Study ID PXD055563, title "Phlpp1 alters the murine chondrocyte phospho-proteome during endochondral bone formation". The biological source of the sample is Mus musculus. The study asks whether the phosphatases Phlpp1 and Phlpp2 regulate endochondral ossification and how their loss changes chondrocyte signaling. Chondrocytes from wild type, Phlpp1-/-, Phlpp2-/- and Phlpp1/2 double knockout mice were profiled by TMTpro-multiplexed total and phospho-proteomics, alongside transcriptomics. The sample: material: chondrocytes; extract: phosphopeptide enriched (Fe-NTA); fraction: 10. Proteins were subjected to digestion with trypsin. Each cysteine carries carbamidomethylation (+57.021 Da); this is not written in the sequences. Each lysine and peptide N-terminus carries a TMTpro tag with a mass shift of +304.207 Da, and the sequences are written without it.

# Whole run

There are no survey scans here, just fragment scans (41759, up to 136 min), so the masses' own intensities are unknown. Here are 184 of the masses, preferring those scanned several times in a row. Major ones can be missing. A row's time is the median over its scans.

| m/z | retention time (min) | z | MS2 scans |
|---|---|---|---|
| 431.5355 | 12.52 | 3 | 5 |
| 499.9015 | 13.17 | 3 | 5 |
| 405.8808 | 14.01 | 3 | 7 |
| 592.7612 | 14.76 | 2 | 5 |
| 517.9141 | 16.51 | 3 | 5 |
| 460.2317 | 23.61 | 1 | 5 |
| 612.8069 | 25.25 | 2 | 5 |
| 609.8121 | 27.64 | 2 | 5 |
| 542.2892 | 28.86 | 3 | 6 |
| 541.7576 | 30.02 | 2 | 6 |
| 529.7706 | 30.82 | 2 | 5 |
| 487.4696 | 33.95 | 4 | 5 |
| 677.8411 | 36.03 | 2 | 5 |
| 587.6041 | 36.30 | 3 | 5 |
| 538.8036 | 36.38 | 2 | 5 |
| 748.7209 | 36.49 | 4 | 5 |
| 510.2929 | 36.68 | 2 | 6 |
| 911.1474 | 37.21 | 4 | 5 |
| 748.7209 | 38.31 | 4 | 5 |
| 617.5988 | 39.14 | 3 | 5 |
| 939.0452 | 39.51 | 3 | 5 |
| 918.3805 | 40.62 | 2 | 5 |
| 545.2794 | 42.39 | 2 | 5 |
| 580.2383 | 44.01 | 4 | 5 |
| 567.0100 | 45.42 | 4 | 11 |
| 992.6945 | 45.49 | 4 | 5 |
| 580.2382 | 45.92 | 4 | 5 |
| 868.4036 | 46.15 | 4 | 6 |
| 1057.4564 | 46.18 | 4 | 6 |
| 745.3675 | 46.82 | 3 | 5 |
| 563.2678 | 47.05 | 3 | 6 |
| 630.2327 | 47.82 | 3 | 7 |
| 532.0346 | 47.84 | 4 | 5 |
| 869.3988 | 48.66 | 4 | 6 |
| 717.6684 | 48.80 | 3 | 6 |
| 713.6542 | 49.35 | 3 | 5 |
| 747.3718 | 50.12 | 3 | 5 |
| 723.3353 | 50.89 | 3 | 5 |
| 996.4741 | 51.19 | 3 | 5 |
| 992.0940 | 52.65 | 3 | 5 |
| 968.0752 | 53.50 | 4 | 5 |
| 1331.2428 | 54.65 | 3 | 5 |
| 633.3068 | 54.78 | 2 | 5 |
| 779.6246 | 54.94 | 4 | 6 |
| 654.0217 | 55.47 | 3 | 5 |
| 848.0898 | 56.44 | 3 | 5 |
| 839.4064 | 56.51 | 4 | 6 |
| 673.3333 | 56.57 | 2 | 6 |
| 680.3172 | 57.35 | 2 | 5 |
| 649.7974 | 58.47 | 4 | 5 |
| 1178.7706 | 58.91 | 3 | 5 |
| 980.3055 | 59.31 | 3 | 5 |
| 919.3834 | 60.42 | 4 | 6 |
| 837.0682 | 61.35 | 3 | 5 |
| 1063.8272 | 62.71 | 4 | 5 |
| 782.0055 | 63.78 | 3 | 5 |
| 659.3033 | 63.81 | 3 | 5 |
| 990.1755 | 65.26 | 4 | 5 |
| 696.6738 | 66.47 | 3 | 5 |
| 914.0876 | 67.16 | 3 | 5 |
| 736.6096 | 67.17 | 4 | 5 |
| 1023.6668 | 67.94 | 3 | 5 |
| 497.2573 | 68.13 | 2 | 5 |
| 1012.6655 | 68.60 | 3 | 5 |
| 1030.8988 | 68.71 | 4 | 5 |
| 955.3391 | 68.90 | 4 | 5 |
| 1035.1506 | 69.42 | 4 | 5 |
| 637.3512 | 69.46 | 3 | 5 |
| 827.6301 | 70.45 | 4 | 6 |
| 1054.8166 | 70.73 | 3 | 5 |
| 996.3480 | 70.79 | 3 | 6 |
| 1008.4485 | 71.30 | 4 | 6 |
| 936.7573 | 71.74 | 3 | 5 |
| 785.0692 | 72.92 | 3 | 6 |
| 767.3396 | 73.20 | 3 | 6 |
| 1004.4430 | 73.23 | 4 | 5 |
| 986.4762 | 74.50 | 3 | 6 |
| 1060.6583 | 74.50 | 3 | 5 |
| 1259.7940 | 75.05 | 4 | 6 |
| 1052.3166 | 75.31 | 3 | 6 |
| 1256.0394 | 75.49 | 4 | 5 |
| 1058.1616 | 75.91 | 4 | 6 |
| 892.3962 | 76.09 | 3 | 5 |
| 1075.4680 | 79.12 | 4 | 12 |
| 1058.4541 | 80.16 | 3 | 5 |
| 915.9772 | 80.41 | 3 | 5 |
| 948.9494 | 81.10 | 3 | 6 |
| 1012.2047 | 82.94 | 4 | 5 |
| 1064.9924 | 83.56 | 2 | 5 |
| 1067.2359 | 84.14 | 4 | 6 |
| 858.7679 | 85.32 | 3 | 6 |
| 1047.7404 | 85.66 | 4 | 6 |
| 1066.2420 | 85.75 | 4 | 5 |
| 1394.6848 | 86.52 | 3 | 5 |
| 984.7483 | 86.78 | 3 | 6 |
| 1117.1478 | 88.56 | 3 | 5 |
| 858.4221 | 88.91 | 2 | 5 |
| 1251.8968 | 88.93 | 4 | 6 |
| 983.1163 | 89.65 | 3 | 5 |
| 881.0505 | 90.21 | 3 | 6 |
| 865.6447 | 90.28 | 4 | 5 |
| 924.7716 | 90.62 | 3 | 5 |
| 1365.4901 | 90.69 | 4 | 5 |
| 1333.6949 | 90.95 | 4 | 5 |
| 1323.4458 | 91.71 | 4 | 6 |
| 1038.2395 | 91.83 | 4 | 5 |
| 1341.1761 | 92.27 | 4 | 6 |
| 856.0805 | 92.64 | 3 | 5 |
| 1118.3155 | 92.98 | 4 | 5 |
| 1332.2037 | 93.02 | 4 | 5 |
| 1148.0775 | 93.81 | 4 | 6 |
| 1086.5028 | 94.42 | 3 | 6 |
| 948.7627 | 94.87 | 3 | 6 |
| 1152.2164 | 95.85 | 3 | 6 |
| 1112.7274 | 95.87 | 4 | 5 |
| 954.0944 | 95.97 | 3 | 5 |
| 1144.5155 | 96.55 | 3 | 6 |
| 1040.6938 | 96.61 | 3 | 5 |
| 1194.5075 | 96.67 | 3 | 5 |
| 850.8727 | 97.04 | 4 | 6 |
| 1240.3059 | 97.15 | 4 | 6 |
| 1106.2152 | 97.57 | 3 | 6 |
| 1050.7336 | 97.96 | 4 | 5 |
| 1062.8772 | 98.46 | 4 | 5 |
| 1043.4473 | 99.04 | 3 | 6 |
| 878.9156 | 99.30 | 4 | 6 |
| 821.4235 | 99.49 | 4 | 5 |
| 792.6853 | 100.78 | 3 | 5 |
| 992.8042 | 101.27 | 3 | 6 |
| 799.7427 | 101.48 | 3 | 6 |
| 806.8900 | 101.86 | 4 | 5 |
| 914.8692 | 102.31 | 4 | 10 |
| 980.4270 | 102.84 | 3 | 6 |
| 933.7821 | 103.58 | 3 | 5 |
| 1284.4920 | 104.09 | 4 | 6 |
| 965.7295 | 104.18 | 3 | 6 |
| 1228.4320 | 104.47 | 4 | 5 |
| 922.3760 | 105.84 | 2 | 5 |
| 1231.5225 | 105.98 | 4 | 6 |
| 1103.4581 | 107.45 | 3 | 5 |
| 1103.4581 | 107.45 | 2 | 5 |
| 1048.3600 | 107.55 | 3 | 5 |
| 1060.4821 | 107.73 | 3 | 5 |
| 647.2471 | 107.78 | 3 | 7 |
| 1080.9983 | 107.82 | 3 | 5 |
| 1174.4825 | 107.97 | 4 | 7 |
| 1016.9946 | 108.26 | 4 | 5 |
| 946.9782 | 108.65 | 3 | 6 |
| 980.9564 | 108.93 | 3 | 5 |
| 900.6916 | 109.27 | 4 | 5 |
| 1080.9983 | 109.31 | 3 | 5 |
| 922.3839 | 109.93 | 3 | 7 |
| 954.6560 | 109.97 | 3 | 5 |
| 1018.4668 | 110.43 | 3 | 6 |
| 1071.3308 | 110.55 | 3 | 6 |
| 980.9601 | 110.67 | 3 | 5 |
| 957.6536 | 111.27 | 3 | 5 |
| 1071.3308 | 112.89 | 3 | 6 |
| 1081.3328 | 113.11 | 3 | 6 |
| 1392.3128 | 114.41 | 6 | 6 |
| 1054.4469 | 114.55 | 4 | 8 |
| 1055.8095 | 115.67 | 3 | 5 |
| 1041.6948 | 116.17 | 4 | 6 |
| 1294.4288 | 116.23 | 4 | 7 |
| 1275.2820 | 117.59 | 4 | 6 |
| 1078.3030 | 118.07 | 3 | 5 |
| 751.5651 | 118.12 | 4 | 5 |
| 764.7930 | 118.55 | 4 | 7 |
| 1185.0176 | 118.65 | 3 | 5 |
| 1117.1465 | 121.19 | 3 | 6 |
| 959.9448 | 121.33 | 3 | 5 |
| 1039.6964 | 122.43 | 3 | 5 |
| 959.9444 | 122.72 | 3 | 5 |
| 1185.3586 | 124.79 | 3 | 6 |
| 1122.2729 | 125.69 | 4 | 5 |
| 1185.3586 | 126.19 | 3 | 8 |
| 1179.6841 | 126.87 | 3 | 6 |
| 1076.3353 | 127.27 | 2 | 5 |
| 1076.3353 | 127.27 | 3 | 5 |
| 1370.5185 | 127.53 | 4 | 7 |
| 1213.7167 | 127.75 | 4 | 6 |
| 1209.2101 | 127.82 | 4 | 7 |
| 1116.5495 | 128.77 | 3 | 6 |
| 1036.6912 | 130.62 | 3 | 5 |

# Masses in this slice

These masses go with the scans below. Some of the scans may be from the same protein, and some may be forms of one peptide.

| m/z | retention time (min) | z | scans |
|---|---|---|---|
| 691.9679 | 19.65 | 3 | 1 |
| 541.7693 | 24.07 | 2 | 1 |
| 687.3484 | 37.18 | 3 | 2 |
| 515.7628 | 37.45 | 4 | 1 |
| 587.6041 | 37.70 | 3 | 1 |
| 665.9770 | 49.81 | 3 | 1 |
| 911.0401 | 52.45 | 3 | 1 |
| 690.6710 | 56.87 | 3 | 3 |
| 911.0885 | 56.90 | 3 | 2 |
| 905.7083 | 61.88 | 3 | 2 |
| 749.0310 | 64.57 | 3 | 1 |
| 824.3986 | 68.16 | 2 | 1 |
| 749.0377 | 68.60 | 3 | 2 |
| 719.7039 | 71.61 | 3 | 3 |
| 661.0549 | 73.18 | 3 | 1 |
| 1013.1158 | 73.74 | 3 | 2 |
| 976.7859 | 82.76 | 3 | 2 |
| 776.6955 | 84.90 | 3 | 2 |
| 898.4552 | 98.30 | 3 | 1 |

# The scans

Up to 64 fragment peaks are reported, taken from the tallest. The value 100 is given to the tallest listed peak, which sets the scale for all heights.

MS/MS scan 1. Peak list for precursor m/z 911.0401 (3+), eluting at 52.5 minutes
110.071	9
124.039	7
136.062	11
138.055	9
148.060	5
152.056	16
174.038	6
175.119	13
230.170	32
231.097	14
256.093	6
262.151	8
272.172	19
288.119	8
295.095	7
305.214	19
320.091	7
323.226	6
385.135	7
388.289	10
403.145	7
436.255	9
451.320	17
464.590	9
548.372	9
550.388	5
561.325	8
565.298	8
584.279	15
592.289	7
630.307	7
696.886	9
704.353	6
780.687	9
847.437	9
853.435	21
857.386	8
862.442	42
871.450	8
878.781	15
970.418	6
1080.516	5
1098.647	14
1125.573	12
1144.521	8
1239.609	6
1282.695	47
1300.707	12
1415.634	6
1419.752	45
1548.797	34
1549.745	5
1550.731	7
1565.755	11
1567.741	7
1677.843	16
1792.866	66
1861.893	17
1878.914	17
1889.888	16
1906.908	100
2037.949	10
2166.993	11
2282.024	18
Rank 1: METKS[Phospho]DHEEDNMEDGM[Oxidation]E
Assignment confidence: 0.90
Could also be: MET[Phospho]KSDHEEDNMEDGM[Oxidation]E (0.05)
Localization is not certain.
Source protein: Zinc finger E-box-binding homeobox 2 (Zeb2, Q9R0G7)
Peak assignments (best match):
| m/z | ion |
|---|---|
| 110.071 | immonium H |
| 148.060 | y(1)+ |
| 231.097 | y(2)-CH4SO+ |
| 288.119 | y(3)-CH4SO+ |
| 295.095 | y(2)+ |
| 305.214 | cleaved tag |
| 320.091 | DGM[Oxidation] internal |
| 403.145 | y(4)-CH4SO+ |
| 436.255 | b(1)+ |
| 565.298 | b(2)+ |
| 1098.647 | b(4)+ |
| 1282.695 | b(6)-H3PO4+ |
| 1419.752 | b(7)-H3PO4+ |
| 1548.797 | b(8)-H3PO4+ |
| 1677.843 | b(9)-H3PO4+ |
| 1792.866 | b(10)-H3PO4+ |
| 1906.908 | b(11)-H3PO4+ |
| 2037.949 | b(12)-H3PO4+ |
| 2166.993 | b(13)-H3PO4+ |
| 2282.024 | b(14)-H3PO4+ |

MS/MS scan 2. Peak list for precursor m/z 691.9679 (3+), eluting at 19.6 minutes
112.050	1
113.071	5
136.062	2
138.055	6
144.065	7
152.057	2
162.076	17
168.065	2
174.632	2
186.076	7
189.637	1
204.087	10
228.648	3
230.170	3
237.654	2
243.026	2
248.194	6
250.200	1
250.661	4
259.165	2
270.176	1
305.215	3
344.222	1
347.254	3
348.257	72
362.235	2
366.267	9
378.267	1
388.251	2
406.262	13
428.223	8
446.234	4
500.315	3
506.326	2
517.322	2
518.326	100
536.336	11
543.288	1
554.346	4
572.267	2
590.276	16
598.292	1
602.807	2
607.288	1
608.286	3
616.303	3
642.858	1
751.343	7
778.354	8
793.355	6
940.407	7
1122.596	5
Rank 1: none found

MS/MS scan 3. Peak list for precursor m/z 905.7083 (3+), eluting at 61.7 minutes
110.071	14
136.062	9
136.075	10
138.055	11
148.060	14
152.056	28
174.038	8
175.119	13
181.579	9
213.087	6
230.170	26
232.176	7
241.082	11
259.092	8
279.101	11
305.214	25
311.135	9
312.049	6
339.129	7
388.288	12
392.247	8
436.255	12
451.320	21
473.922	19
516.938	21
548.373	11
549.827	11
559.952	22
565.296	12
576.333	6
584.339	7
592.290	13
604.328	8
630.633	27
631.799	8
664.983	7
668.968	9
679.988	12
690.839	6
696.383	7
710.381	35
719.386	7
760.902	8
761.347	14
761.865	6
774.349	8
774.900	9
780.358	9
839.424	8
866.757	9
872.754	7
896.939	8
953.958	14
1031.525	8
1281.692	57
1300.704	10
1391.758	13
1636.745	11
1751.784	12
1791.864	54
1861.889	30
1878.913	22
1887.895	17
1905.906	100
Against scan 1, this peptide measures about 16.00 Da lighter. The peaks in common include that scan's b(1)+, b(2)+ and y(1)+. Moved by the same mass: that scan's y(2)+ to 279.101.
Rank 1: METKS[Phospho]DHEEDNMEDGME
Assignment confidence: 0.95
Source protein: Zinc finger E-box-binding homeobox 2 (Zeb2, Q9R0G7)
Peak assignments:
| m/z | ion |
|---|---|
| 110.071 | immonium H |
| 148.060 | y(1)+ |
| 279.101 | y(2)+ |
| 305.214 | cleaved tag |
| 436.255 | b(1)+ |
| 549.827 | b(4)++ |
| 565.296 | b(2)+ |
| 584.339 | b(5)-H3PO4++ |
| 690.839 | b(6)++ |
| 710.381 | b(7)-H3PO4++ |
| 774.900 | b(8)-H3PO4++ |
| 839.424 | b(9)-H3PO4++ |
| 896.939 | b(10)-H3PO4++ |
| 953.958 | b(11)-H3PO4++ |

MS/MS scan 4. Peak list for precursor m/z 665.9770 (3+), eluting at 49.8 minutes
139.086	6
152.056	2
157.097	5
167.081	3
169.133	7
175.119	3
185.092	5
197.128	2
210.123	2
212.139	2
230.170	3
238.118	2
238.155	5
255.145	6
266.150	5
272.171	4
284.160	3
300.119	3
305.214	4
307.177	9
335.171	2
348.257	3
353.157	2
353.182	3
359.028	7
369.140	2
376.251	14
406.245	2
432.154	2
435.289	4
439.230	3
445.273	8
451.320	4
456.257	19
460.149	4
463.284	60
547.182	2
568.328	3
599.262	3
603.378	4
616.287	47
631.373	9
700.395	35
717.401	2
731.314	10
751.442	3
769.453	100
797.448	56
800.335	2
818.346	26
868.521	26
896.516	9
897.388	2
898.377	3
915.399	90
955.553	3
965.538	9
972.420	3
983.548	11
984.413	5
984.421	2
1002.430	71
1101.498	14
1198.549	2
Rank 1: ASPAS[Phospho]PVSPSDCPSPR
Assignment confidence: 0.99
Source protein: SAM and SH3 domain-containing protein 1 (Sash1, P59808)
Peak assignments:
| m/z | ion |
|---|---|
| 157.097 | SP-CO internal |
| 167.081 | SP-H2O internal |
| 169.133 | PV-CO internal |
| 175.119 | y(1)+ |
| 185.092 | SP internal |
| 197.128 | PV internal |
| 255.145 | y(2)-NH3+ |
| 266.150 | PVS-H2O internal |
| 272.171 | y(2)+ |
| 284.160 | PVS internal |
| 300.119 | PSD internal |
| 305.214 | cleaved tag |
| 348.257 | a(1)+ |
| 376.251 | b(1)+ |
| 435.289 | a(2)+ |
| 439.230 | y(4)-NH3+ |
| 445.273 | b(2)-H2O+ |
| 456.257 | y(4)+ |
| 460.149 | PSDC internal |
| 463.284 | b(2)+ |
| 599.262 | y(5)-NH3+ |
| 603.378 | a(4)+ |
| 616.287 | y(5)+ |
| 631.373 | b(4)+ |
| 700.395 | b(5)-H3PO4+ |
| 731.314 | y(6)+ |
| 797.448 | b(6)-H3PO4+ |
| 800.335 | y(7)-H2O+ |
| 818.346 | y(7)+ |
| 896.516 | b(7)-H3PO4+ |
| 897.388 | y(8)-H2O+ |
| 898.377 | y(8)-NH3+ |
| 915.399 | y(8)+ |
| 983.548 | b(8)-H3PO4+ |
| 984.421 | y(9)-H2O+ |
| 1002.430 | y(9)+ |
| 1101.498 | y(10)+ |
| 1198.549 | y(11)+ |

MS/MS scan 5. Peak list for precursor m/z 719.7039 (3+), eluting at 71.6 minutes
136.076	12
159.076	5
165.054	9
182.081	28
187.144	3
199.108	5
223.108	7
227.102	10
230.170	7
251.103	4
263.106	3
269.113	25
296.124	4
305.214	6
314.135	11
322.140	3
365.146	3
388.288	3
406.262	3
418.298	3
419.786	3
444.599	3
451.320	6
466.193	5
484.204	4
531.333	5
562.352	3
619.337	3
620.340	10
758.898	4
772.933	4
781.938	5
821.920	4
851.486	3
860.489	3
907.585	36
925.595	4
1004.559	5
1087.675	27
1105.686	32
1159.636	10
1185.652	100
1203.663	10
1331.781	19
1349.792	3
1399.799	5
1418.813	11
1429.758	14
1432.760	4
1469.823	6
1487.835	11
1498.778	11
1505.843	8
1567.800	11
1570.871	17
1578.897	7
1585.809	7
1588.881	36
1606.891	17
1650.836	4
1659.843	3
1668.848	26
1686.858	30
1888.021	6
Rank 1: TKS[Phospho]PTPESSTIASY
Assignment confidence: 0.55
Could also be: TKSPT[Phospho]PESSTIASY (0.40)
Localization is not certain.
Source protein: Pleckstrin homology domain containing, family A member 5 (Plekha5, E9Q6H8)
Peak assignments (best match):
| m/z | ion |
|---|---|
| 136.076 | immonium Y |
| 159.076 | AS internal |
| 182.081 | y(1)+ |
| 199.108 | PT internal |
| 227.102 | PE internal |
| 251.103 | y(2)-H2O+ |
| 269.113 | y(2)+ |
| 296.124 | PES-H2O internal |
| 305.214 | cleaved tag |
| 314.135 | PES internal |
| 322.140 | y(3)-H2O+ |
| 406.262 | b(1)+ |
| 419.786 | b(2)++ |
| 758.898 | b(8)++ |
| 860.489 | b(11)-H3PO4++ |
| 907.585 | b(3)-H3PO4+ |
| 1105.686 | b(5)-H3PO4+ |
| 1185.652 | b(5)-H2O+ |
| 1203.663 | b(5)+ |
| 1331.781 | b(7)-H3PO4+ |
| 1418.813 | b(8)-H3PO4+ |
| 1429.758 | b(7)+ |
| 1498.778 | b(8)-H2O+ |
| 1505.843 | b(9)-H3PO4+ |
| 1585.809 | b(9)-H2O+ |
| 1606.891 | b(10)-H3PO4+ |
| 1686.858 | b(10)-H2O+ |

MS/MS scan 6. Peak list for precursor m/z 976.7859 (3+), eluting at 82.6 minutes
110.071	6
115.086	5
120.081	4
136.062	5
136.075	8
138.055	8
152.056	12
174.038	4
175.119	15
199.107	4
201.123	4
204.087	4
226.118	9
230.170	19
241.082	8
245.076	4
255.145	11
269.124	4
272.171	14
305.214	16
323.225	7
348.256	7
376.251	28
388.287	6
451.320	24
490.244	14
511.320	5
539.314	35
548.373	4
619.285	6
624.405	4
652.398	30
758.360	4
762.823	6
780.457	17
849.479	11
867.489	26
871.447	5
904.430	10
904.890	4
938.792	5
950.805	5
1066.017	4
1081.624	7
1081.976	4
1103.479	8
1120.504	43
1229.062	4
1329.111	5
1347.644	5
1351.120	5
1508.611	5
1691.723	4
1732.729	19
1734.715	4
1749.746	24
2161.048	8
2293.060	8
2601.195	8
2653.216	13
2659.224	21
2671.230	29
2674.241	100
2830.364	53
Rank 1: AYLQSITPQGYS[Phospho]DSEERESMPR
Assignment confidence: 0.98
Source protein: Zinc finger E-box-binding homeobox 2 (Zeb2, Q9R0G7)
Peak assignments:
| m/z | ion |
|---|---|
| 136.075 | immonium Y |
| 175.119 | y(1)+ |
| 199.107 | TP internal |
| 201.123 | SI internal |
| 226.118 | PQ internal |
| 255.145 | y(2)-NH3+ |
| 272.171 | y(2)+ |
| 305.214 | cleaved tag |
| 348.256 | a(1)+ |
| 376.251 | b(1)+ |
| 490.244 | y(4)+ |
| 511.320 | a(2)+ |
| 539.314 | b(2)+ |
| 619.285 | y(5)+ |
| 624.405 | a(3)+ |
| 652.398 | b(3)+ |
| 758.360 | y(6)-NH3+ |
| 762.823 | y(13)-H3PO4++ |
| 780.457 | b(4)+ |
| 849.479 | b(5)-H2O+ |
| 867.489 | b(5)+ |
| 904.430 | y(7)+ |
| 1081.624 | b(7)+ |
| 1103.479 | y(9)-NH3+ |
| 1120.504 | y(9)+ |
| 1749.746 | y(15)-H3PO4+ |

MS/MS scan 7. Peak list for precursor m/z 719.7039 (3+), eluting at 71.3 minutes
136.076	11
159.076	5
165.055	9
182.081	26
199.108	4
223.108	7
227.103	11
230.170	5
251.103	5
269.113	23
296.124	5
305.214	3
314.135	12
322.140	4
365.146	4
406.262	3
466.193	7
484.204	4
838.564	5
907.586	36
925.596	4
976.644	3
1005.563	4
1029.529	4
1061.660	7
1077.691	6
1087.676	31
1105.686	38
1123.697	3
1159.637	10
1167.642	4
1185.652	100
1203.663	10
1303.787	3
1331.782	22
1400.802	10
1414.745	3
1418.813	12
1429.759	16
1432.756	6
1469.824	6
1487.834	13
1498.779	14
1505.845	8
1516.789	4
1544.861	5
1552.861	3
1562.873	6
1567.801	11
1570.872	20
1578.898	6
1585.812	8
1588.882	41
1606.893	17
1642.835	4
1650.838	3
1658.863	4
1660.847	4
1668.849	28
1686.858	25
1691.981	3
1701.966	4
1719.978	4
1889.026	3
Rank 1: TKS[Phospho]PTPESSTIASY
Assignment confidence: 0.95
Source protein: Pleckstrin homology domain containing, family A member 5 (Plekha5, E9Q6H8)
Peak assignments:
| m/z | ion |
|---|---|
| 136.076 | immonium Y |
| 159.076 | AS internal |
| 182.081 | y(1)+ |
| 199.108 | PT internal |
| 227.103 | PE internal |
| 251.103 | y(2)-H2O+ |
| 269.113 | y(2)+ |
| 296.124 | PES-H2O internal |
| 305.214 | cleaved tag |
| 314.135 | PES internal |
| 322.140 | y(3)-H2O+ |
| 406.262 | b(1)+ |
| 838.564 | b(2)+ |
| 907.586 | b(3)-H3PO4+ |
| 1005.563 | b(3)+ |
| 1105.686 | b(5)-H3PO4+ |
| 1185.652 | b(5)-H2O+ |
| 1203.663 | b(5)+ |
| 1331.782 | b(7)-H3PO4+ |
| 1418.813 | b(8)-H3PO4+ |
| 1429.759 | b(7)+ |
| 1498.779 | b(8)-H2O+ |
| 1505.845 | b(9)-H3PO4+ |
| 1516.789 | b(8)+ |
| 1585.812 | b(9)-H2O+ |
| 1606.893 | b(10)-H3PO4+ |
| 1686.858 | b(10)-H2O+ |
| 1719.978 | b(11)-H3PO4+ |

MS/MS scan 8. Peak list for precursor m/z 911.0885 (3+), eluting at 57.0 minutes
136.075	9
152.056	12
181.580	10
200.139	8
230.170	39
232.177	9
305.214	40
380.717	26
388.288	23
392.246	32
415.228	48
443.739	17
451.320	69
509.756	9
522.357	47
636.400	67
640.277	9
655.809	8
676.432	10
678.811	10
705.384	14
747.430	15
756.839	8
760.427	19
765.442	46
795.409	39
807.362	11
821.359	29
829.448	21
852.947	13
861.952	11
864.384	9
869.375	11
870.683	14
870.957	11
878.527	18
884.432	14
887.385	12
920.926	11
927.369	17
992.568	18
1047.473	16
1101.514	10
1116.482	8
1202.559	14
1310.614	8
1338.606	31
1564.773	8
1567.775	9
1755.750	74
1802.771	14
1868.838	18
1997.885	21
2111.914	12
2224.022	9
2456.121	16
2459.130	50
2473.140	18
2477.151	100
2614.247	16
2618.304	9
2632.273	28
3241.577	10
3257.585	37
Rank 1: SPRDS[Phospho]GCYESSENLENAK
Assignment confidence: 0.95
Source protein: SAM and SH3 domain-containing protein 1 (Sash1, P59808)
Peak assignments:
| m/z | ion |
|---|---|
| 136.075 | immonium Y |
| 305.214 | cleaved tag |
| 380.717 | b(4)++ |
| 392.246 | b(1)+ |
| 415.228 | b(5)-H3PO4++ |
| 443.739 | b(6)-H3PO4++ |
| 451.320 | y(1)+ |
| 522.357 | y(2)+ |
| 636.400 | y(3)+ |
| 747.430 | y(4)-H2O+ |
| 756.839 | b(11)-H3PO4++ |
| 760.427 | b(4)+ |
| 765.442 | y(4)+ |
| 821.359 | b(12)-H3PO4++ |
| 829.448 | b(5)-H3PO4+ |
| 878.527 | y(5)+ |
| 927.369 | b(13)++ |
| 992.568 | y(6)+ |
| 1338.606 | b(9)-H3PO4+ |
| 1755.750 | b(13)-H3PO4+ |
| 1868.838 | b(14)-H3PO4+ |
| 1997.885 | b(15)-H3PO4+ |
| 2111.914 | b(16)-H3PO4+ |

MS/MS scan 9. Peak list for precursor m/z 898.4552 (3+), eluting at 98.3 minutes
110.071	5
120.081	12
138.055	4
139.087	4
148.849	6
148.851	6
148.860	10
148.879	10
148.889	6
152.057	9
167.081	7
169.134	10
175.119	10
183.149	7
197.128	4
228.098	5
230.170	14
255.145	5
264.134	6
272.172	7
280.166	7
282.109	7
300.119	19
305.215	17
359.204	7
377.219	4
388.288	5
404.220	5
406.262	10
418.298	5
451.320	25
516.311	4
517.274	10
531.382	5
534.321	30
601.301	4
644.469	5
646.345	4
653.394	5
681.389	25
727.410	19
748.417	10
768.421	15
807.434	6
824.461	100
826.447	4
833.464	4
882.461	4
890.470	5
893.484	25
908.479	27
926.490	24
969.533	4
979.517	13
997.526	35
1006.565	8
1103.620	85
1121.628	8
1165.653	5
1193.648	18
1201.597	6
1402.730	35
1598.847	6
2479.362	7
Rank 1: TQFSGTAPVPSDPLS[Phospho]PPLSASPR
Assignment confidence: 0.99
Source protein: Neuronal PAS domain-containing protein 3 (Npas3, Q9QZQ0)
Peak assignments:
| m/z | ion |
|---|---|
| 120.081 | immonium F |
| 169.134 | PV-CO internal |
| 175.119 | y(1)+ |
| 197.128 | PV internal |
| 255.145 | y(2)-NH3+ |
| 272.172 | y(2)+ |
| 282.109 | PSD-H2O internal |
| 300.119 | PSD internal |
| 305.215 | cleaved tag |
| 359.204 | y(3)+ |
| 404.220 | y(8)-NH3++ |
| 406.262 | b(1)+ |
| 516.311 | b(2)-H2O+ |
| 517.274 | y(5)+ |
| 534.321 | b(2)+ |
| 601.301 | y(11)++ |
| 653.394 | a(3)+ |
| 681.389 | b(3)+ |
| 727.410 | y(7)+ |
| 768.421 | b(4)+ |
| 807.434 | b(5)-H2O+ |
| 824.461 | y(8)+ |
| 893.484 | y(9)-H3PO4+ |
| 908.479 | b(6)-H2O+ |
| 926.490 | b(6)+ |
| 969.533 | a(7)+ |
| 979.517 | b(7)-H2O+ |
| 997.526 | b(7)+ |
| 1006.565 | y(10)-H3PO4+ |
| 1103.620 | y(11)-H3PO4+ |
| 1165.653 | a(9)+ |
| 1193.648 | b(9)+ |
| 1201.597 | y(11)+ |
| 1402.730 | y(14)-H3PO4+ |
| 1598.847 | y(16)-H3PO4+ |

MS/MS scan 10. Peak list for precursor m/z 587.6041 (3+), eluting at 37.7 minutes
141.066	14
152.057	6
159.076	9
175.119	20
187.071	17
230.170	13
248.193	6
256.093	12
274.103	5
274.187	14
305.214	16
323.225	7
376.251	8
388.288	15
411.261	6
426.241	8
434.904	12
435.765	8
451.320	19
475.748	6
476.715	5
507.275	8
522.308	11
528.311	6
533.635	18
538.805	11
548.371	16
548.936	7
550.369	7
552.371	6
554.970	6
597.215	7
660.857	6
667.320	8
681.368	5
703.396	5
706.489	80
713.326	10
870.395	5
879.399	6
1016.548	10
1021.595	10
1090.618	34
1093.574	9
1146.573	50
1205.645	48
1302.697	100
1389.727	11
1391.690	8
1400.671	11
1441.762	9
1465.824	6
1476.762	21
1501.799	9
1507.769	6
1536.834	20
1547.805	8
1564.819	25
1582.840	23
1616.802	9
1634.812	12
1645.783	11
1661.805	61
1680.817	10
Rank 1: unassigned

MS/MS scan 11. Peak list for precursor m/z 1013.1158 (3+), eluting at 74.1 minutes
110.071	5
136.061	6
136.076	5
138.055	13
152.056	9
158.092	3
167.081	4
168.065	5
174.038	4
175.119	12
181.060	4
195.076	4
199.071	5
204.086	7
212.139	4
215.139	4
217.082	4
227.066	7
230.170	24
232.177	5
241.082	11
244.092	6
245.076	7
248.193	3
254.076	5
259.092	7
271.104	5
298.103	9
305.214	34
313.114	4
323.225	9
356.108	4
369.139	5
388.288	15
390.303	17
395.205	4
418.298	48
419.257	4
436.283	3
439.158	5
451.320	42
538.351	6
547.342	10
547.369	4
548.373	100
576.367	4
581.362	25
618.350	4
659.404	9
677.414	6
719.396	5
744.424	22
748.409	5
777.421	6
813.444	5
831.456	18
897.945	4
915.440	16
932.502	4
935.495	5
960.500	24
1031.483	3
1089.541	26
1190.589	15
Rank 1: IYYSEETSS[Phospho]DQGNEDEEEPK
Assignment confidence: 0.55
Could also be: IYYSEETS[Phospho]SDQGNEDEEEPK (0.45)
Localization is not certain.
Source protein: 1-phosphatidylinositol 4,5-bisphosphate phosphodiesterase gamma-1 (Plcg1, Q62077)
Peak assignments (best match):
| m/z | ion |
|---|---|
| 136.076 | immonium Y |
| 199.071 | SE-H2O internal |
| 217.082 | SE internal |
| 227.066 | ED-H2O internal |
| 241.082 | EE-H2O internal |
| 244.092 | DQ internal |
| 245.076 | ED internal |
| 259.092 | EE internal |
| 305.214 | cleaved tag |
| 390.303 | a(1)+ |
| 418.298 | b(1)+ |
| 451.320 | y(1)+ |
| 548.373 | y(2)+ |
| 581.362 | b(2)+ |
| 659.404 | y(3)-H2O+ |
| 677.414 | y(3)+ |
| 744.424 | b(3)+ |
| 813.444 | b(4)-H2O+ |
| 831.456 | b(4)+ |
| 932.502 | a(5)+ |
| 935.495 | y(5)+ |
| 960.500 | b(5)+ |
| 1089.541 | b(6)+ |
| 1190.589 | b(7)+ |

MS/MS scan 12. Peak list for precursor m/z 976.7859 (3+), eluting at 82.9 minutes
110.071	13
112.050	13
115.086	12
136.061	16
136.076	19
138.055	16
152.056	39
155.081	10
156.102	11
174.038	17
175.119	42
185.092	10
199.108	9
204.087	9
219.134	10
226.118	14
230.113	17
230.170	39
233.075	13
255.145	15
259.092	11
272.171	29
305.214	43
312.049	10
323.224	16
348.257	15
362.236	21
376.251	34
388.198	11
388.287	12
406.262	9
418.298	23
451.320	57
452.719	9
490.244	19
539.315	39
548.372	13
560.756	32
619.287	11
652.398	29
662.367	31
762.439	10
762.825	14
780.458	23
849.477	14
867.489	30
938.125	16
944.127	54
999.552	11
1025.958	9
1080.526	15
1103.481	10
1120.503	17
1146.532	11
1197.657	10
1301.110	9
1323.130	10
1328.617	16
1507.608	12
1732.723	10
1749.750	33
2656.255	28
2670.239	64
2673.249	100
Same precursor as scan 6 and at about the same time. Recurring here: that scan's b(3)+, b(4)+, b(5)+, y(1)+, y(2)+, y(4)+, y(5)+ and y(9)+.
Rank 1: AYLQSITPQGYS[Phospho]DSEERESMPR
Assignment confidence: 0.75
Could also be: AYLQSIT[Phospho]PQGYSDSEERESMPR (0.20)
Localization is not certain.
Source protein: Zinc finger E-box-binding homeobox 2 (Zeb2, Q9R0G7)
Peak assignments (best match):
| m/z | ion |
|---|---|
| 136.076 | immonium Y |
| 175.119 | y(1)+ |
| 199.108 | TP internal |
| 226.118 | PQ internal |
| 255.145 | y(2)-NH3+ |
| 259.092 | EE internal |
| 272.171 | y(2)+ |
| 305.214 | cleaved tag |
| 348.257 | a(1)+ |
| 376.251 | b(1)+ |
| 388.198 | y(6)++ |
| 452.719 | y(7)++ |
| 490.244 | y(4)+ |
| 539.315 | b(2)+ |
| 560.756 | y(9)++ |
| 619.287 | y(5)+ |
| 652.398 | b(3)+ |
| 762.825 | y(13)-H3PO4++ |
| 780.458 | b(4)+ |
| 849.477 | b(5)-H2O+ |
| 867.489 | b(5)+ |
| 944.127 | prec-H3PO4+++ |
| 1025.958 | y(18)-H3PO4++ |
| 1103.481 | y(9)-NH3+ |
| 1120.503 | y(9)+ |
| 1146.532 | b(17)-H2O++ |
| 1328.617 | b(21)-H3PO4++ |
| 1749.750 | y(15)-H3PO4+ |
| 2656.255 | b(21)-H3PO4+ |

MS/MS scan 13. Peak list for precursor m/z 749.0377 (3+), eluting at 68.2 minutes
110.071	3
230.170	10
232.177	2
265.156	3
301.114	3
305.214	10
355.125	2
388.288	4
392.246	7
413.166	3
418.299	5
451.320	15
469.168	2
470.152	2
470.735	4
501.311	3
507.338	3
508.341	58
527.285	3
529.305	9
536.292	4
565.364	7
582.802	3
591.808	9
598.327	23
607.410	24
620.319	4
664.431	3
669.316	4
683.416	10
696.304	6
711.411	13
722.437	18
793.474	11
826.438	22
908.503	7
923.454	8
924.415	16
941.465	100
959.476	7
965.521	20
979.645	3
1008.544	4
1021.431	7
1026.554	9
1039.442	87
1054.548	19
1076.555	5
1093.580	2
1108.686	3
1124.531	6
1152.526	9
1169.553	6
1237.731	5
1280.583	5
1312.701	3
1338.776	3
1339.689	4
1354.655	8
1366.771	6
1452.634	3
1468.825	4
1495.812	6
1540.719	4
Rank 1: SHS[Phospho]LDDLQGDADVGK
Assignment confidence: 0.99
Source protein: SAM and SH3 domain-containing protein 1 (Sash1, P59808)
Peak assignments:
| m/z | ion |
|---|---|
| 110.071 | immonium H |
| 265.156 | b(2)++ |
| 301.114 | QGD internal |
| 305.214 | cleaved tag |
| 392.246 | b(1)+ |
| 451.320 | y(1)+ |
| 501.311 | a(2)+ |
| 508.341 | y(2)+ |
| 529.305 | b(2)+ |
| 591.808 | b(8)-H3PO4++ |
| 598.327 | b(3)-H3PO4+ |
| 607.410 | y(3)+ |
| 620.319 | b(9)-H3PO4++ |
| 696.304 | b(3)+ |
| 711.411 | b(4)-H3PO4+ |
| 722.437 | y(4)+ |
| 793.474 | y(5)+ |
| 826.438 | b(5)-H3PO4+ |
| 908.503 | y(6)+ |
| 924.415 | b(5)+ |
| 941.465 | b(6)-H3PO4+ |
| 965.521 | y(7)+ |
| 1021.431 | b(6)-H2O+ |
| 1039.442 | b(6)+ |
| 1054.548 | b(7)-H3PO4+ |
| 1076.555 | y(8)-NH3+ |
| 1093.580 | y(8)+ |
| 1124.531 | a(7)+ |
| 1152.526 | b(7)+ |
| 1280.583 | b(8)+ |
| 1354.655 | b(10)-H3PO4+ |
| 1452.634 | b(10)+ |
| 1540.719 | b(12)-H3PO4+ |

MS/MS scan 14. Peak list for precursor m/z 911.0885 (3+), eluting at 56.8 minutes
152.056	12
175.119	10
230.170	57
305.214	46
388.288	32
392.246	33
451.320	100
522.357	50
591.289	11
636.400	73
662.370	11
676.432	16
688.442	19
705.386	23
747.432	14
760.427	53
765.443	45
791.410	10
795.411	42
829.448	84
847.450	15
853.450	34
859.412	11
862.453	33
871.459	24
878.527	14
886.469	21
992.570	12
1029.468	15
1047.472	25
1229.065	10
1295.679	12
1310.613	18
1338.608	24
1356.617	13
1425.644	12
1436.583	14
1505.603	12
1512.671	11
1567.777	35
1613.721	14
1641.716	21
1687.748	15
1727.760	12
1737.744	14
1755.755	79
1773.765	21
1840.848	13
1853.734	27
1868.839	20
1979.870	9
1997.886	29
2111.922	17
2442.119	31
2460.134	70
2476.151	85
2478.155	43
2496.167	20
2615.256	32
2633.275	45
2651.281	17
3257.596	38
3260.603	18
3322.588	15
Rank 1: SPRDS[Phospho]GCYESSENLENAK
Assignment confidence: 0.40
Could also be: SPRDSGCYES[Phospho]SENLENAK (0.35); SPRDSGCYESS[Phospho]ENLENAK (0.25)
Localization is not certain.
Source protein: SAM and SH3 domain-containing protein 1 (Sash1, P59808)
Peak assignments (best match):
| m/z | ion |
|---|---|
| 305.214 | cleaved tag |
| 392.246 | b(1)+ |
| 451.320 | y(1)+ |
| 522.357 | y(2)+ |
| 636.400 | y(3)+ |
| 747.432 | y(4)-H2O+ |
| 760.427 | b(4)+ |
| 765.443 | y(4)+ |
| 829.448 | b(5)-H3PO4+ |
| 878.527 | y(5)+ |
| 886.469 | b(6)-H3PO4+ |
| 992.570 | y(6)+ |
| 1295.679 | y(9)+ |
| 1338.608 | b(9)-H3PO4+ |
| 1425.644 | b(10)-H3PO4+ |
| 1436.583 | b(9)+ |
| 1505.603 | b(10)-H2O+ |
| 1512.671 | b(11)-H3PO4+ |
| 1641.716 | b(12)-H3PO4+ |
| 1755.755 | b(13)-H3PO4+ |
| 1853.734 | b(13)+ |
| 1868.839 | b(14)-H3PO4+ |
| 1997.886 | b(15)-H3PO4+ |
| 2111.922 | b(16)-H3PO4+ |

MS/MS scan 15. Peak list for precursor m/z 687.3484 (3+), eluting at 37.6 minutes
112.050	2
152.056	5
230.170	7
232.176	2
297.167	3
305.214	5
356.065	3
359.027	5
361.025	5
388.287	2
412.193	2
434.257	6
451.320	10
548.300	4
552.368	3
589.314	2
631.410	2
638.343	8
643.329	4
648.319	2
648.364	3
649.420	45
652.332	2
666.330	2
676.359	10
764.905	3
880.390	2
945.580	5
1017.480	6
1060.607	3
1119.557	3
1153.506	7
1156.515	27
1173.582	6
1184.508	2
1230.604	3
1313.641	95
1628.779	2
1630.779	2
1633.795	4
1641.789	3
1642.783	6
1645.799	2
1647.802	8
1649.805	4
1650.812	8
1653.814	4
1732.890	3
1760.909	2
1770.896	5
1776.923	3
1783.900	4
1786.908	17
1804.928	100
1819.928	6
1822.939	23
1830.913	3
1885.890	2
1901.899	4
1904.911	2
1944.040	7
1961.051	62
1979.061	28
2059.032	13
Rank 1: ENQPEDRGT[Phospho]PTK
Assignment confidence: 0.99
Source protein: Cell division cycle protein 20 homolog (Cdc20, Q9JJ66)
Peak assignments:
| m/z | ion |
|---|---|
| 305.214 | cleaved tag |
| 434.257 | b(1)+ |
| 451.320 | y(1)+ |
| 548.300 | b(2)+ |
| 552.368 | y(2)+ |
| 631.410 | y(3)-H2O+ |
| 648.364 | a(3)+ |
| 649.420 | y(3)+ |
| 676.359 | b(3)+ |
| 764.905 | y(11)-H3PO4++ |
| 945.580 | y(6)-H3PO4+ |
| 1017.480 | b(6)+ |
| 1060.607 | y(7)-H3PO4+ |
| 1173.582 | b(7)+ |
| 1230.604 | b(8)+ |
| 1313.641 | b(9)-H3PO4+ |

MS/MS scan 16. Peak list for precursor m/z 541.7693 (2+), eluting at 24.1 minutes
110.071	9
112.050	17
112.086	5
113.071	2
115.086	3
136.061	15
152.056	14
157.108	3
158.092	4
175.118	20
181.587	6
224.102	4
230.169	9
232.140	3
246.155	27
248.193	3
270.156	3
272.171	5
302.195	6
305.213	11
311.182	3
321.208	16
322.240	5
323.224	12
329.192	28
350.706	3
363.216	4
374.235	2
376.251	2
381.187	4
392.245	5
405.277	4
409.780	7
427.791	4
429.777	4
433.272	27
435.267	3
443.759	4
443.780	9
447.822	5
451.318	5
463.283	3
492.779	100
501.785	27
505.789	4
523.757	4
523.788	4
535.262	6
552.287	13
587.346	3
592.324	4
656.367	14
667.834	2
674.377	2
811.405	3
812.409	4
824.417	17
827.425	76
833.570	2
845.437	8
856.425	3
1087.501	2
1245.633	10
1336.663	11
Rank 1: AGPGS[Phospho]PGR
Assignment confidence: 0.90
Source protein: Ras-related protein Rab-34 (Q3TV85)
Peak assignments:
| m/z | ion |
|---|---|
| 112.086 | immonium R-NH3 |
| 157.108 | y(1)-H2O+ |
| 158.092 | y(1)-NH3+ |
| 175.118 | y(1)+ |
| 232.140 | y(2)+ |
| 305.213 | cleaved tag |
| 311.182 | y(3)-H2O+ |
| 329.192 | y(3)+ |
| 376.251 | b(1)+ |
| 405.277 | a(2)+ |
| 433.272 | b(2)+ |
| 492.779 | prec-H3PO4++ |
| 552.287 | y(6)-H3PO4+ |
| 587.346 | b(4)+ |
| 656.367 | b(5)-H3PO4+ |

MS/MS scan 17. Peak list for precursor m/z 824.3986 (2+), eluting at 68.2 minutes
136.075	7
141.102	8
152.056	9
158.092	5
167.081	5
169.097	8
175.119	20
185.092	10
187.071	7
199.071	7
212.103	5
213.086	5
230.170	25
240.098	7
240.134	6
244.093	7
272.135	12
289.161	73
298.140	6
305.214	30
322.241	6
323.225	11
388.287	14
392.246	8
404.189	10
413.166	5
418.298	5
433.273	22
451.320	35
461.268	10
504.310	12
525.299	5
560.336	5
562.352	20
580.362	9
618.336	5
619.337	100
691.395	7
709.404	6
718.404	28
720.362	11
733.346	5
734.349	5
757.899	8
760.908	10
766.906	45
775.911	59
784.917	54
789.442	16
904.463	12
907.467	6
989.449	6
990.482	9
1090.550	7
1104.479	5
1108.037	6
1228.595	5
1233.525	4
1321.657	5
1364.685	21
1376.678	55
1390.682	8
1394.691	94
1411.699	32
Rank 1: SS[Phospho]VSGISLEDNR
Assignment confidence: 0.85
Could also be: other (0.15)
Source protein: PDZ and LIM domain protein 4 (Pdlim4, P70271)
Peak assignments:
| m/z | ion |
|---|---|
| 158.092 | y(1)-NH3+ |
| 175.119 | y(1)+ |
| 272.135 | y(2)-NH3+ |
| 289.161 | y(2)+ |
| 305.214 | cleaved tag |
| 392.246 | b(1)+ |
| 404.189 | y(3)+ |
| 461.268 | b(2)-H3PO4+ |
| 560.336 | b(3)-H3PO4+ |
| 733.346 | y(6)+ |
| 990.482 | y(9)+ |

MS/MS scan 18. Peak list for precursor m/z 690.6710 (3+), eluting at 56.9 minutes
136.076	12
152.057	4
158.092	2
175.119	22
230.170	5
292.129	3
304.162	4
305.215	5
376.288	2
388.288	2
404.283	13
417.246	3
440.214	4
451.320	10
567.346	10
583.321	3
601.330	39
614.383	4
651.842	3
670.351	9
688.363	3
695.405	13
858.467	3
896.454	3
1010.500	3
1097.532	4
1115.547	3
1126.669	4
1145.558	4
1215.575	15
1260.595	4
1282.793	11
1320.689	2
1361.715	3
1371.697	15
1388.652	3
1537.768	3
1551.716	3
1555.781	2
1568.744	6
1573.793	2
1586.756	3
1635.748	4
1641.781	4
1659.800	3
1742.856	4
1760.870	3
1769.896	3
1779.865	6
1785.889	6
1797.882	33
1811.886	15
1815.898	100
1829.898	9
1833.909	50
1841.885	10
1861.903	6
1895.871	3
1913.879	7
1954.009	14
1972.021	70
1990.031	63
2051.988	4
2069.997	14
Rank 1: VYQYSNSRS[Phospho]PSLER
Assignment confidence: 0.90
Source protein: Zinc finger E-box-binding homeobox 2 (Zeb2, Q9R0G7)
Peak assignments:
| m/z | ion |
|---|---|
| 136.076 | immonium Y |
| 158.092 | y(1)-NH3+ |
| 175.119 | y(1)+ |
| 304.162 | y(2)+ |
| 305.215 | cleaved tag |
| 376.288 | a(1)+ |
| 404.283 | b(1)+ |
| 417.246 | y(3)+ |
| 567.346 | b(2)+ |
| 583.321 | y(5)-H2O+ |
| 601.330 | y(5)+ |
| 651.842 | b(8)++ |
| 670.351 | y(6)-H3PO4+ |
| 695.405 | b(3)+ |
| 858.467 | b(4)+ |
| 1371.697 | b(9)-H3PO4+ |
| 1555.781 | b(11)-H3PO4+ |
| 1568.744 | y(13)-H3PO4+ |
| 1635.748 | b(11)-H2O+ |
| 1895.871 | b(13)+ |
| 2069.997 | prec+ |

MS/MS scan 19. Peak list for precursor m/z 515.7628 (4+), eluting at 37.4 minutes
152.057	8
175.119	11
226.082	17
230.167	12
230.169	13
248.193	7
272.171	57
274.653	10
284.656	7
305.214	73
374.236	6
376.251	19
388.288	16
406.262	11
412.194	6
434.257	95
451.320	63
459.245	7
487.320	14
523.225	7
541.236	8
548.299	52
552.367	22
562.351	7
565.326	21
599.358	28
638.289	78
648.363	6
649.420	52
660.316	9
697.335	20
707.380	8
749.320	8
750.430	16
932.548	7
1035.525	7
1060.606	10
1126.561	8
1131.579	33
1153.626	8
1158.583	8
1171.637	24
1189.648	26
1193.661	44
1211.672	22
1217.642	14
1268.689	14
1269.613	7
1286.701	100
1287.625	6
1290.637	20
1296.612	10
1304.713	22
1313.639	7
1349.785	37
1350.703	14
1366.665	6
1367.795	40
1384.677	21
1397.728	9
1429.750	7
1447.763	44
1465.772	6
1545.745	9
Same neutral mass as scan 15, in a different charge state and at about the same time. Recurring here: scan 15's b(1)+, b(2)+, y(1)+, y(2)+ and y(3)+.
Rank 1: ENQPEDRGT[Phospho]PTK
Assignment confidence: 0.99
Source protein: Cell division cycle protein 20 homolog (Cdc20, Q9JJ66)
Peak assignments:
| m/z | ion |
|---|---|
| 305.214 | cleaved tag |
| 406.262 | a(1)+ |
| 434.257 | b(1)+ |
| 451.320 | y(1)+ |
| 548.299 | b(2)+ |
| 552.367 | y(2)+ |
| 648.363 | a(3)+ |
| 649.420 | y(3)+ |
| 1060.606 | y(7)-H3PO4+ |
| 1158.583 | y(7)+ |
| 1189.648 | y(8)-H3PO4+ |
| 1269.613 | y(8)-H2O+ |
| 1286.701 | y(9)-H3PO4+ |
| 1287.625 | y(8)+ |
| 1313.639 | b(9)-H3PO4+ |
| 1366.665 | y(9)-H2O+ |
| 1384.677 | y(9)+ |

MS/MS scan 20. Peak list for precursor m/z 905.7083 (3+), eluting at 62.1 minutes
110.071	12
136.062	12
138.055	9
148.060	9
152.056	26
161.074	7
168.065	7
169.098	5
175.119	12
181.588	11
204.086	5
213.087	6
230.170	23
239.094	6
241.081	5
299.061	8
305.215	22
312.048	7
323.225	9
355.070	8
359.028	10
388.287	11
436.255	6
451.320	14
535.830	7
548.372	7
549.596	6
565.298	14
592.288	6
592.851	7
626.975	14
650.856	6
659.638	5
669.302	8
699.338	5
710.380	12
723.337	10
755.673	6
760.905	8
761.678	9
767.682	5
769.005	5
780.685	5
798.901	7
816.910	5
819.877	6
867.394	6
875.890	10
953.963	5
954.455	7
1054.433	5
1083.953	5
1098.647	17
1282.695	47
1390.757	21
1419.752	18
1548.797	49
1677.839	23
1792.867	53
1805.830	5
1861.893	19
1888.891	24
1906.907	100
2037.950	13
The same precursor as scan 3 and at about the same time. The peaks in common include that scan's b(1)+, b(2)+ and y(1)+.
Rank 1: METKS[Phospho]DHEEDNMEDGME
Assignment confidence: 0.90
Could also be: MET[Phospho]KSDHEEDNMEDGME (0.05)
Localization is not certain.
Source protein: Zinc finger E-box-binding homeobox 2 (Zeb2, Q9R0G7)
Peak assignments (best match):
| m/z | ion |
|---|---|
| 110.071 | immonium H |
| 148.060 | y(1)+ |
| 305.215 | cleaved tag |
| 436.255 | b(1)+ |
| 565.298 | b(2)+ |
| 710.380 | b(7)-H3PO4++ |
| 953.963 | b(11)-H3PO4++ |
| 1098.647 | b(4)+ |
| 1282.695 | b(6)-H3PO4+ |
| 1419.752 | b(7)-H3PO4+ |
| 1548.797 | b(8)-H3PO4+ |
| 1677.839 | b(9)-H3PO4+ |
| 1792.867 | b(10)-H3PO4+ |
| 1906.907 | b(11)-H3PO4+ |
| 2037.950 | b(12)-H3PO4+ |

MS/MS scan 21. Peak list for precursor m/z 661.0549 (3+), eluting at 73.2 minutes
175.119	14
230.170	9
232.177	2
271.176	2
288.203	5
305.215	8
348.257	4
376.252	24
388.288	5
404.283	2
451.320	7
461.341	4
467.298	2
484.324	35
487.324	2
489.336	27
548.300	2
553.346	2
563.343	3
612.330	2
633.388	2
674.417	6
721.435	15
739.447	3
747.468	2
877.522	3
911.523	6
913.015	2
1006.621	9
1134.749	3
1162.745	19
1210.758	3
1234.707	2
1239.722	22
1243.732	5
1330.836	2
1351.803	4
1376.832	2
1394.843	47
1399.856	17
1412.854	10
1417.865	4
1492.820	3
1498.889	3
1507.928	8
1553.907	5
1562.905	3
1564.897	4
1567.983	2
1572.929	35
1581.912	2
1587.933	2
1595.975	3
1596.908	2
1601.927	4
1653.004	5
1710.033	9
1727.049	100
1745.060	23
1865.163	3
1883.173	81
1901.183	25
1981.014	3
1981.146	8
Rank 1: AIPSGKPAS[Phospho]PVLR
Assignment confidence: 0.99
Source protein: DNA polymerase alpha catalytic subunit (Pola1, P33609)
Peak assignments:
| m/z | ion |
|---|---|
| 175.119 | y(1)+ |
| 271.176 | y(2)-NH3+ |
| 288.203 | y(2)+ |
| 305.215 | cleaved tag |
| 348.257 | a(1)+ |
| 376.252 | b(1)+ |
| 461.341 | a(2)+ |
| 467.298 | y(4)-NH3+ |
| 484.324 | y(4)+ |
| 489.336 | b(2)+ |
| 553.346 | y(5)-H3PO4+ |
| 674.417 | PSGK internal |
| 721.435 | y(7)-H3PO4+ |
| 1134.749 | a(6)+ |
| 1162.745 | b(6)+ |
| 1210.758 | y(9)-H3PO4+ |
| 1330.836 | b(8)+ |
| 1394.843 | y(11)-H3PO4+ |
| 1399.856 | b(9)-H3PO4+ |
| 1492.820 | y(11)+ |
| 1507.928 | y(12)-H3PO4+ |
| 1595.975 | b(11)-H3PO4+ |
| 1981.146 | prec+ |

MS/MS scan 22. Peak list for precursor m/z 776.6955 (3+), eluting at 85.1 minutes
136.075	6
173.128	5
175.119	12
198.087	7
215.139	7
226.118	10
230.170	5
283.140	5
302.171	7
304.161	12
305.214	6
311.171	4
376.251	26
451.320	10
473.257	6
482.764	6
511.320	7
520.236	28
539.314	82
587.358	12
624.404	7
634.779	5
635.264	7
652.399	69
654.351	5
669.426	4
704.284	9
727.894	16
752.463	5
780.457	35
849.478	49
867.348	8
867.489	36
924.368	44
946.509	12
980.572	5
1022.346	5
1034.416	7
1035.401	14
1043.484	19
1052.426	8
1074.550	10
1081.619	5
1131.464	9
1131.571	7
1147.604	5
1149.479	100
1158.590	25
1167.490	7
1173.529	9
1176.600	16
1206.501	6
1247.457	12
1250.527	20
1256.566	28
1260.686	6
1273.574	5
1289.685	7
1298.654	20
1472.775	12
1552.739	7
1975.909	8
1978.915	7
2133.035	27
Relative to scan 6, this peptide measures about 600.27 Da lighter. Recurring here: scan 6's b(1)+, b(2)+, b(3)+, b(4)+, b(5)+, b(7)+ and y(1)+. Moved by the same mass: scan 6's y(7)+ to 304.161 (y(2)+ here), y(9)+ to 520.236 (y(4)+ here).
Rank 1: AYLQSITPQGYS[Phospho]DSEER
Assignment confidence: 0.99
Source protein: Zinc finger E-box-binding homeobox 2 (Zeb2, Q9R0G7)
Peak assignments:
| m/z | ion |
|---|---|
| 136.075 | immonium Y |
| 175.119 | y(1)+ |
| 215.139 | IT internal |
| 226.118 | PQ internal |
| 283.140 | PQG internal |
| 302.171 | SIT internal |
| 304.161 | y(2)+ |
| 305.214 | cleaved tag |
| 376.251 | b(1)+ |
| 511.320 | a(2)+ |
| 520.236 | y(4)+ |
| 539.314 | b(2)+ |
| 624.404 | a(3)+ |
| 635.264 | y(5)+ |
| 652.399 | b(3)+ |
| 704.284 | y(6)-H3PO4+ |
| 752.463 | a(4)+ |
| 780.457 | b(4)+ |
| 849.478 | b(5)-H2O+ |
| 867.348 | y(7)-H3PO4+ |
| 867.489 | b(5)+ |
| 924.368 | y(8)-H3PO4+ |
| 980.572 | b(6)+ |
| 1022.346 | y(8)+ |
| 1052.426 | y(9)-H3PO4+ |
| 1081.619 | b(7)+ |
| 1149.479 | y(10)-H3PO4+ |
| 1247.457 | y(10)+ |
| 1250.527 | y(11)-H3PO4+ |

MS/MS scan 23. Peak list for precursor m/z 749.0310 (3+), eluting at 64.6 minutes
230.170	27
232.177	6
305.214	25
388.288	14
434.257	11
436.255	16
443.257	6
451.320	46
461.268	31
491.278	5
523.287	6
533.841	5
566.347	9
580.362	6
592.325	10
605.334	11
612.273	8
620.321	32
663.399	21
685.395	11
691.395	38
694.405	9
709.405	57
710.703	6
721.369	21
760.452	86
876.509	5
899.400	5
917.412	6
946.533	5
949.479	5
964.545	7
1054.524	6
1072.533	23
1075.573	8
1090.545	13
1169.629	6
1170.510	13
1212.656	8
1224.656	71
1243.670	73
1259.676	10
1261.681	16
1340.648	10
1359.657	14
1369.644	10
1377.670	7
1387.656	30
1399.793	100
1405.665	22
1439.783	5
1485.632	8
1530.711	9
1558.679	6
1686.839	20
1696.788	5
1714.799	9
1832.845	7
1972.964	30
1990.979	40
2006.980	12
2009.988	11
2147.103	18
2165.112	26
Rank 1: SS[Phospho]PERNDWEPPDK
Assignment confidence: 0.90
Could also be: S[Phospho]SPERNDWEPPDK (0.05)
Localization is not certain.
Source protein: a variant or close relative of Sorbin and SH3 domain-containing protein 1 (Sorbs1, Q62417)
Peak assignments (best match):
| m/z | ion |
|---|---|
| 305.214 | cleaved tag |
| 451.320 | y(1)+ |
| 461.268 | b(2)-H3PO4+ |
| 566.347 | y(2)+ |
| 612.273 | PERND internal |
| 663.399 | y(3)+ |
| 760.452 | y(4)+ |
| 1072.533 | b(7)-H3PO4+ |
| 1075.573 | y(6)+ |
| 1170.510 | b(7)+ |
| 1387.656 | b(9)-H3PO4+ |
| 1485.632 | b(9)+ |
| 1686.839 | y(11)+ |
| 1696.788 | b(12)-H3PO4+ |

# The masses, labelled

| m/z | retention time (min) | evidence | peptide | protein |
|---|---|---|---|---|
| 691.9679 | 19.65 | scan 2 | unknown | - |
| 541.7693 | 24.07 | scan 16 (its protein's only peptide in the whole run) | AGPGS[Phospho]PGR | Ras-related protein Rab-34 (Q3TV85) (rests on one peptide) |
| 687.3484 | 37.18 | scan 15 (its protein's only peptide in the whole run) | ENQPEDRGT[Phospho]PTK | Cdc20 (rests on one peptide) |
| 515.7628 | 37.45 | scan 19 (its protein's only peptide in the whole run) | ENQPEDRGT[Phospho]PTK | Cdc20 (rests on one peptide) |
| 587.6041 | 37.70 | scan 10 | unknown | - |
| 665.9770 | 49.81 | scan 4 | ASPAS[Phospho]PVSPSDCPSPR | Sash1 |
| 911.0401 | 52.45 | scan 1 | METKS[Phospho]DHEEDNMEDGM[Oxidation]E (site uncertain) | Zeb2 |
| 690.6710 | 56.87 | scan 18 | VYQYSNSRS[Phospho]PSLER | Zeb2 |
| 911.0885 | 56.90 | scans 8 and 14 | SPRDS[Phospho]GCYESSENLENAK | Sash1 |
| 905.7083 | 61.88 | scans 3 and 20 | METKS[Phospho]DHEEDNMEDGME | Zeb2 |
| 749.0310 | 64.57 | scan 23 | SS[Phospho]PERNDWEPPDK (site uncertain) | a variant or close relative of Sorbs1 |
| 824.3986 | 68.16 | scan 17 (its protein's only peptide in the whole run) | SS[Phospho]VSGISLEDNR | Pdlim4 (rests on one peptide) |
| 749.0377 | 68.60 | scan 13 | SHS[Phospho]LDDLQGDADVGK | Sash1 |
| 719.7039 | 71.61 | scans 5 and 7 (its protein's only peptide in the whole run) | TKS[Phospho]PTPESSTIASY | Plekha5 (rests on one peptide) |
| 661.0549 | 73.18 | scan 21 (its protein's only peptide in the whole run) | AIPSGKPAS[Phospho]PVLR | Pola1 (rests on one peptide) |
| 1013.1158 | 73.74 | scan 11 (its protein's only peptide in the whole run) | IYYSEETSS[Phospho]DQGNEDEEEPK (site uncertain) | Plcg1 (rests on one peptide) |
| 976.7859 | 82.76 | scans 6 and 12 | AYLQSITPQGYS[Phospho]DSEERESMPR | Zeb2 |
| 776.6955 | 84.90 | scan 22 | AYLQSITPQGYS[Phospho]DSEER | Zeb2 |
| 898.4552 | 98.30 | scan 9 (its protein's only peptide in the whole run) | TQFSGTAPVPSDPLS[Phospho]PPLSASPR | Npas3 (rests on one peptide) |

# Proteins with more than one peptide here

- Scans 1, 3, 6, 12, 18, 20 and 22: 4 peptides of Zinc finger E-box-binding homeobox 2 (Zeb2, Q9R0G7). These scans cover residues 697-710, 1111-1132 and 1199-1215 of its 1215 residues.
- Scans 4, 8, 13 and 14: 3 peptides of SAM and SH3 domain-containing protein 1 (Sash1, P59808). These scans cover residues 714-731, 829-843 and 1007-1022 of its 1230 residues.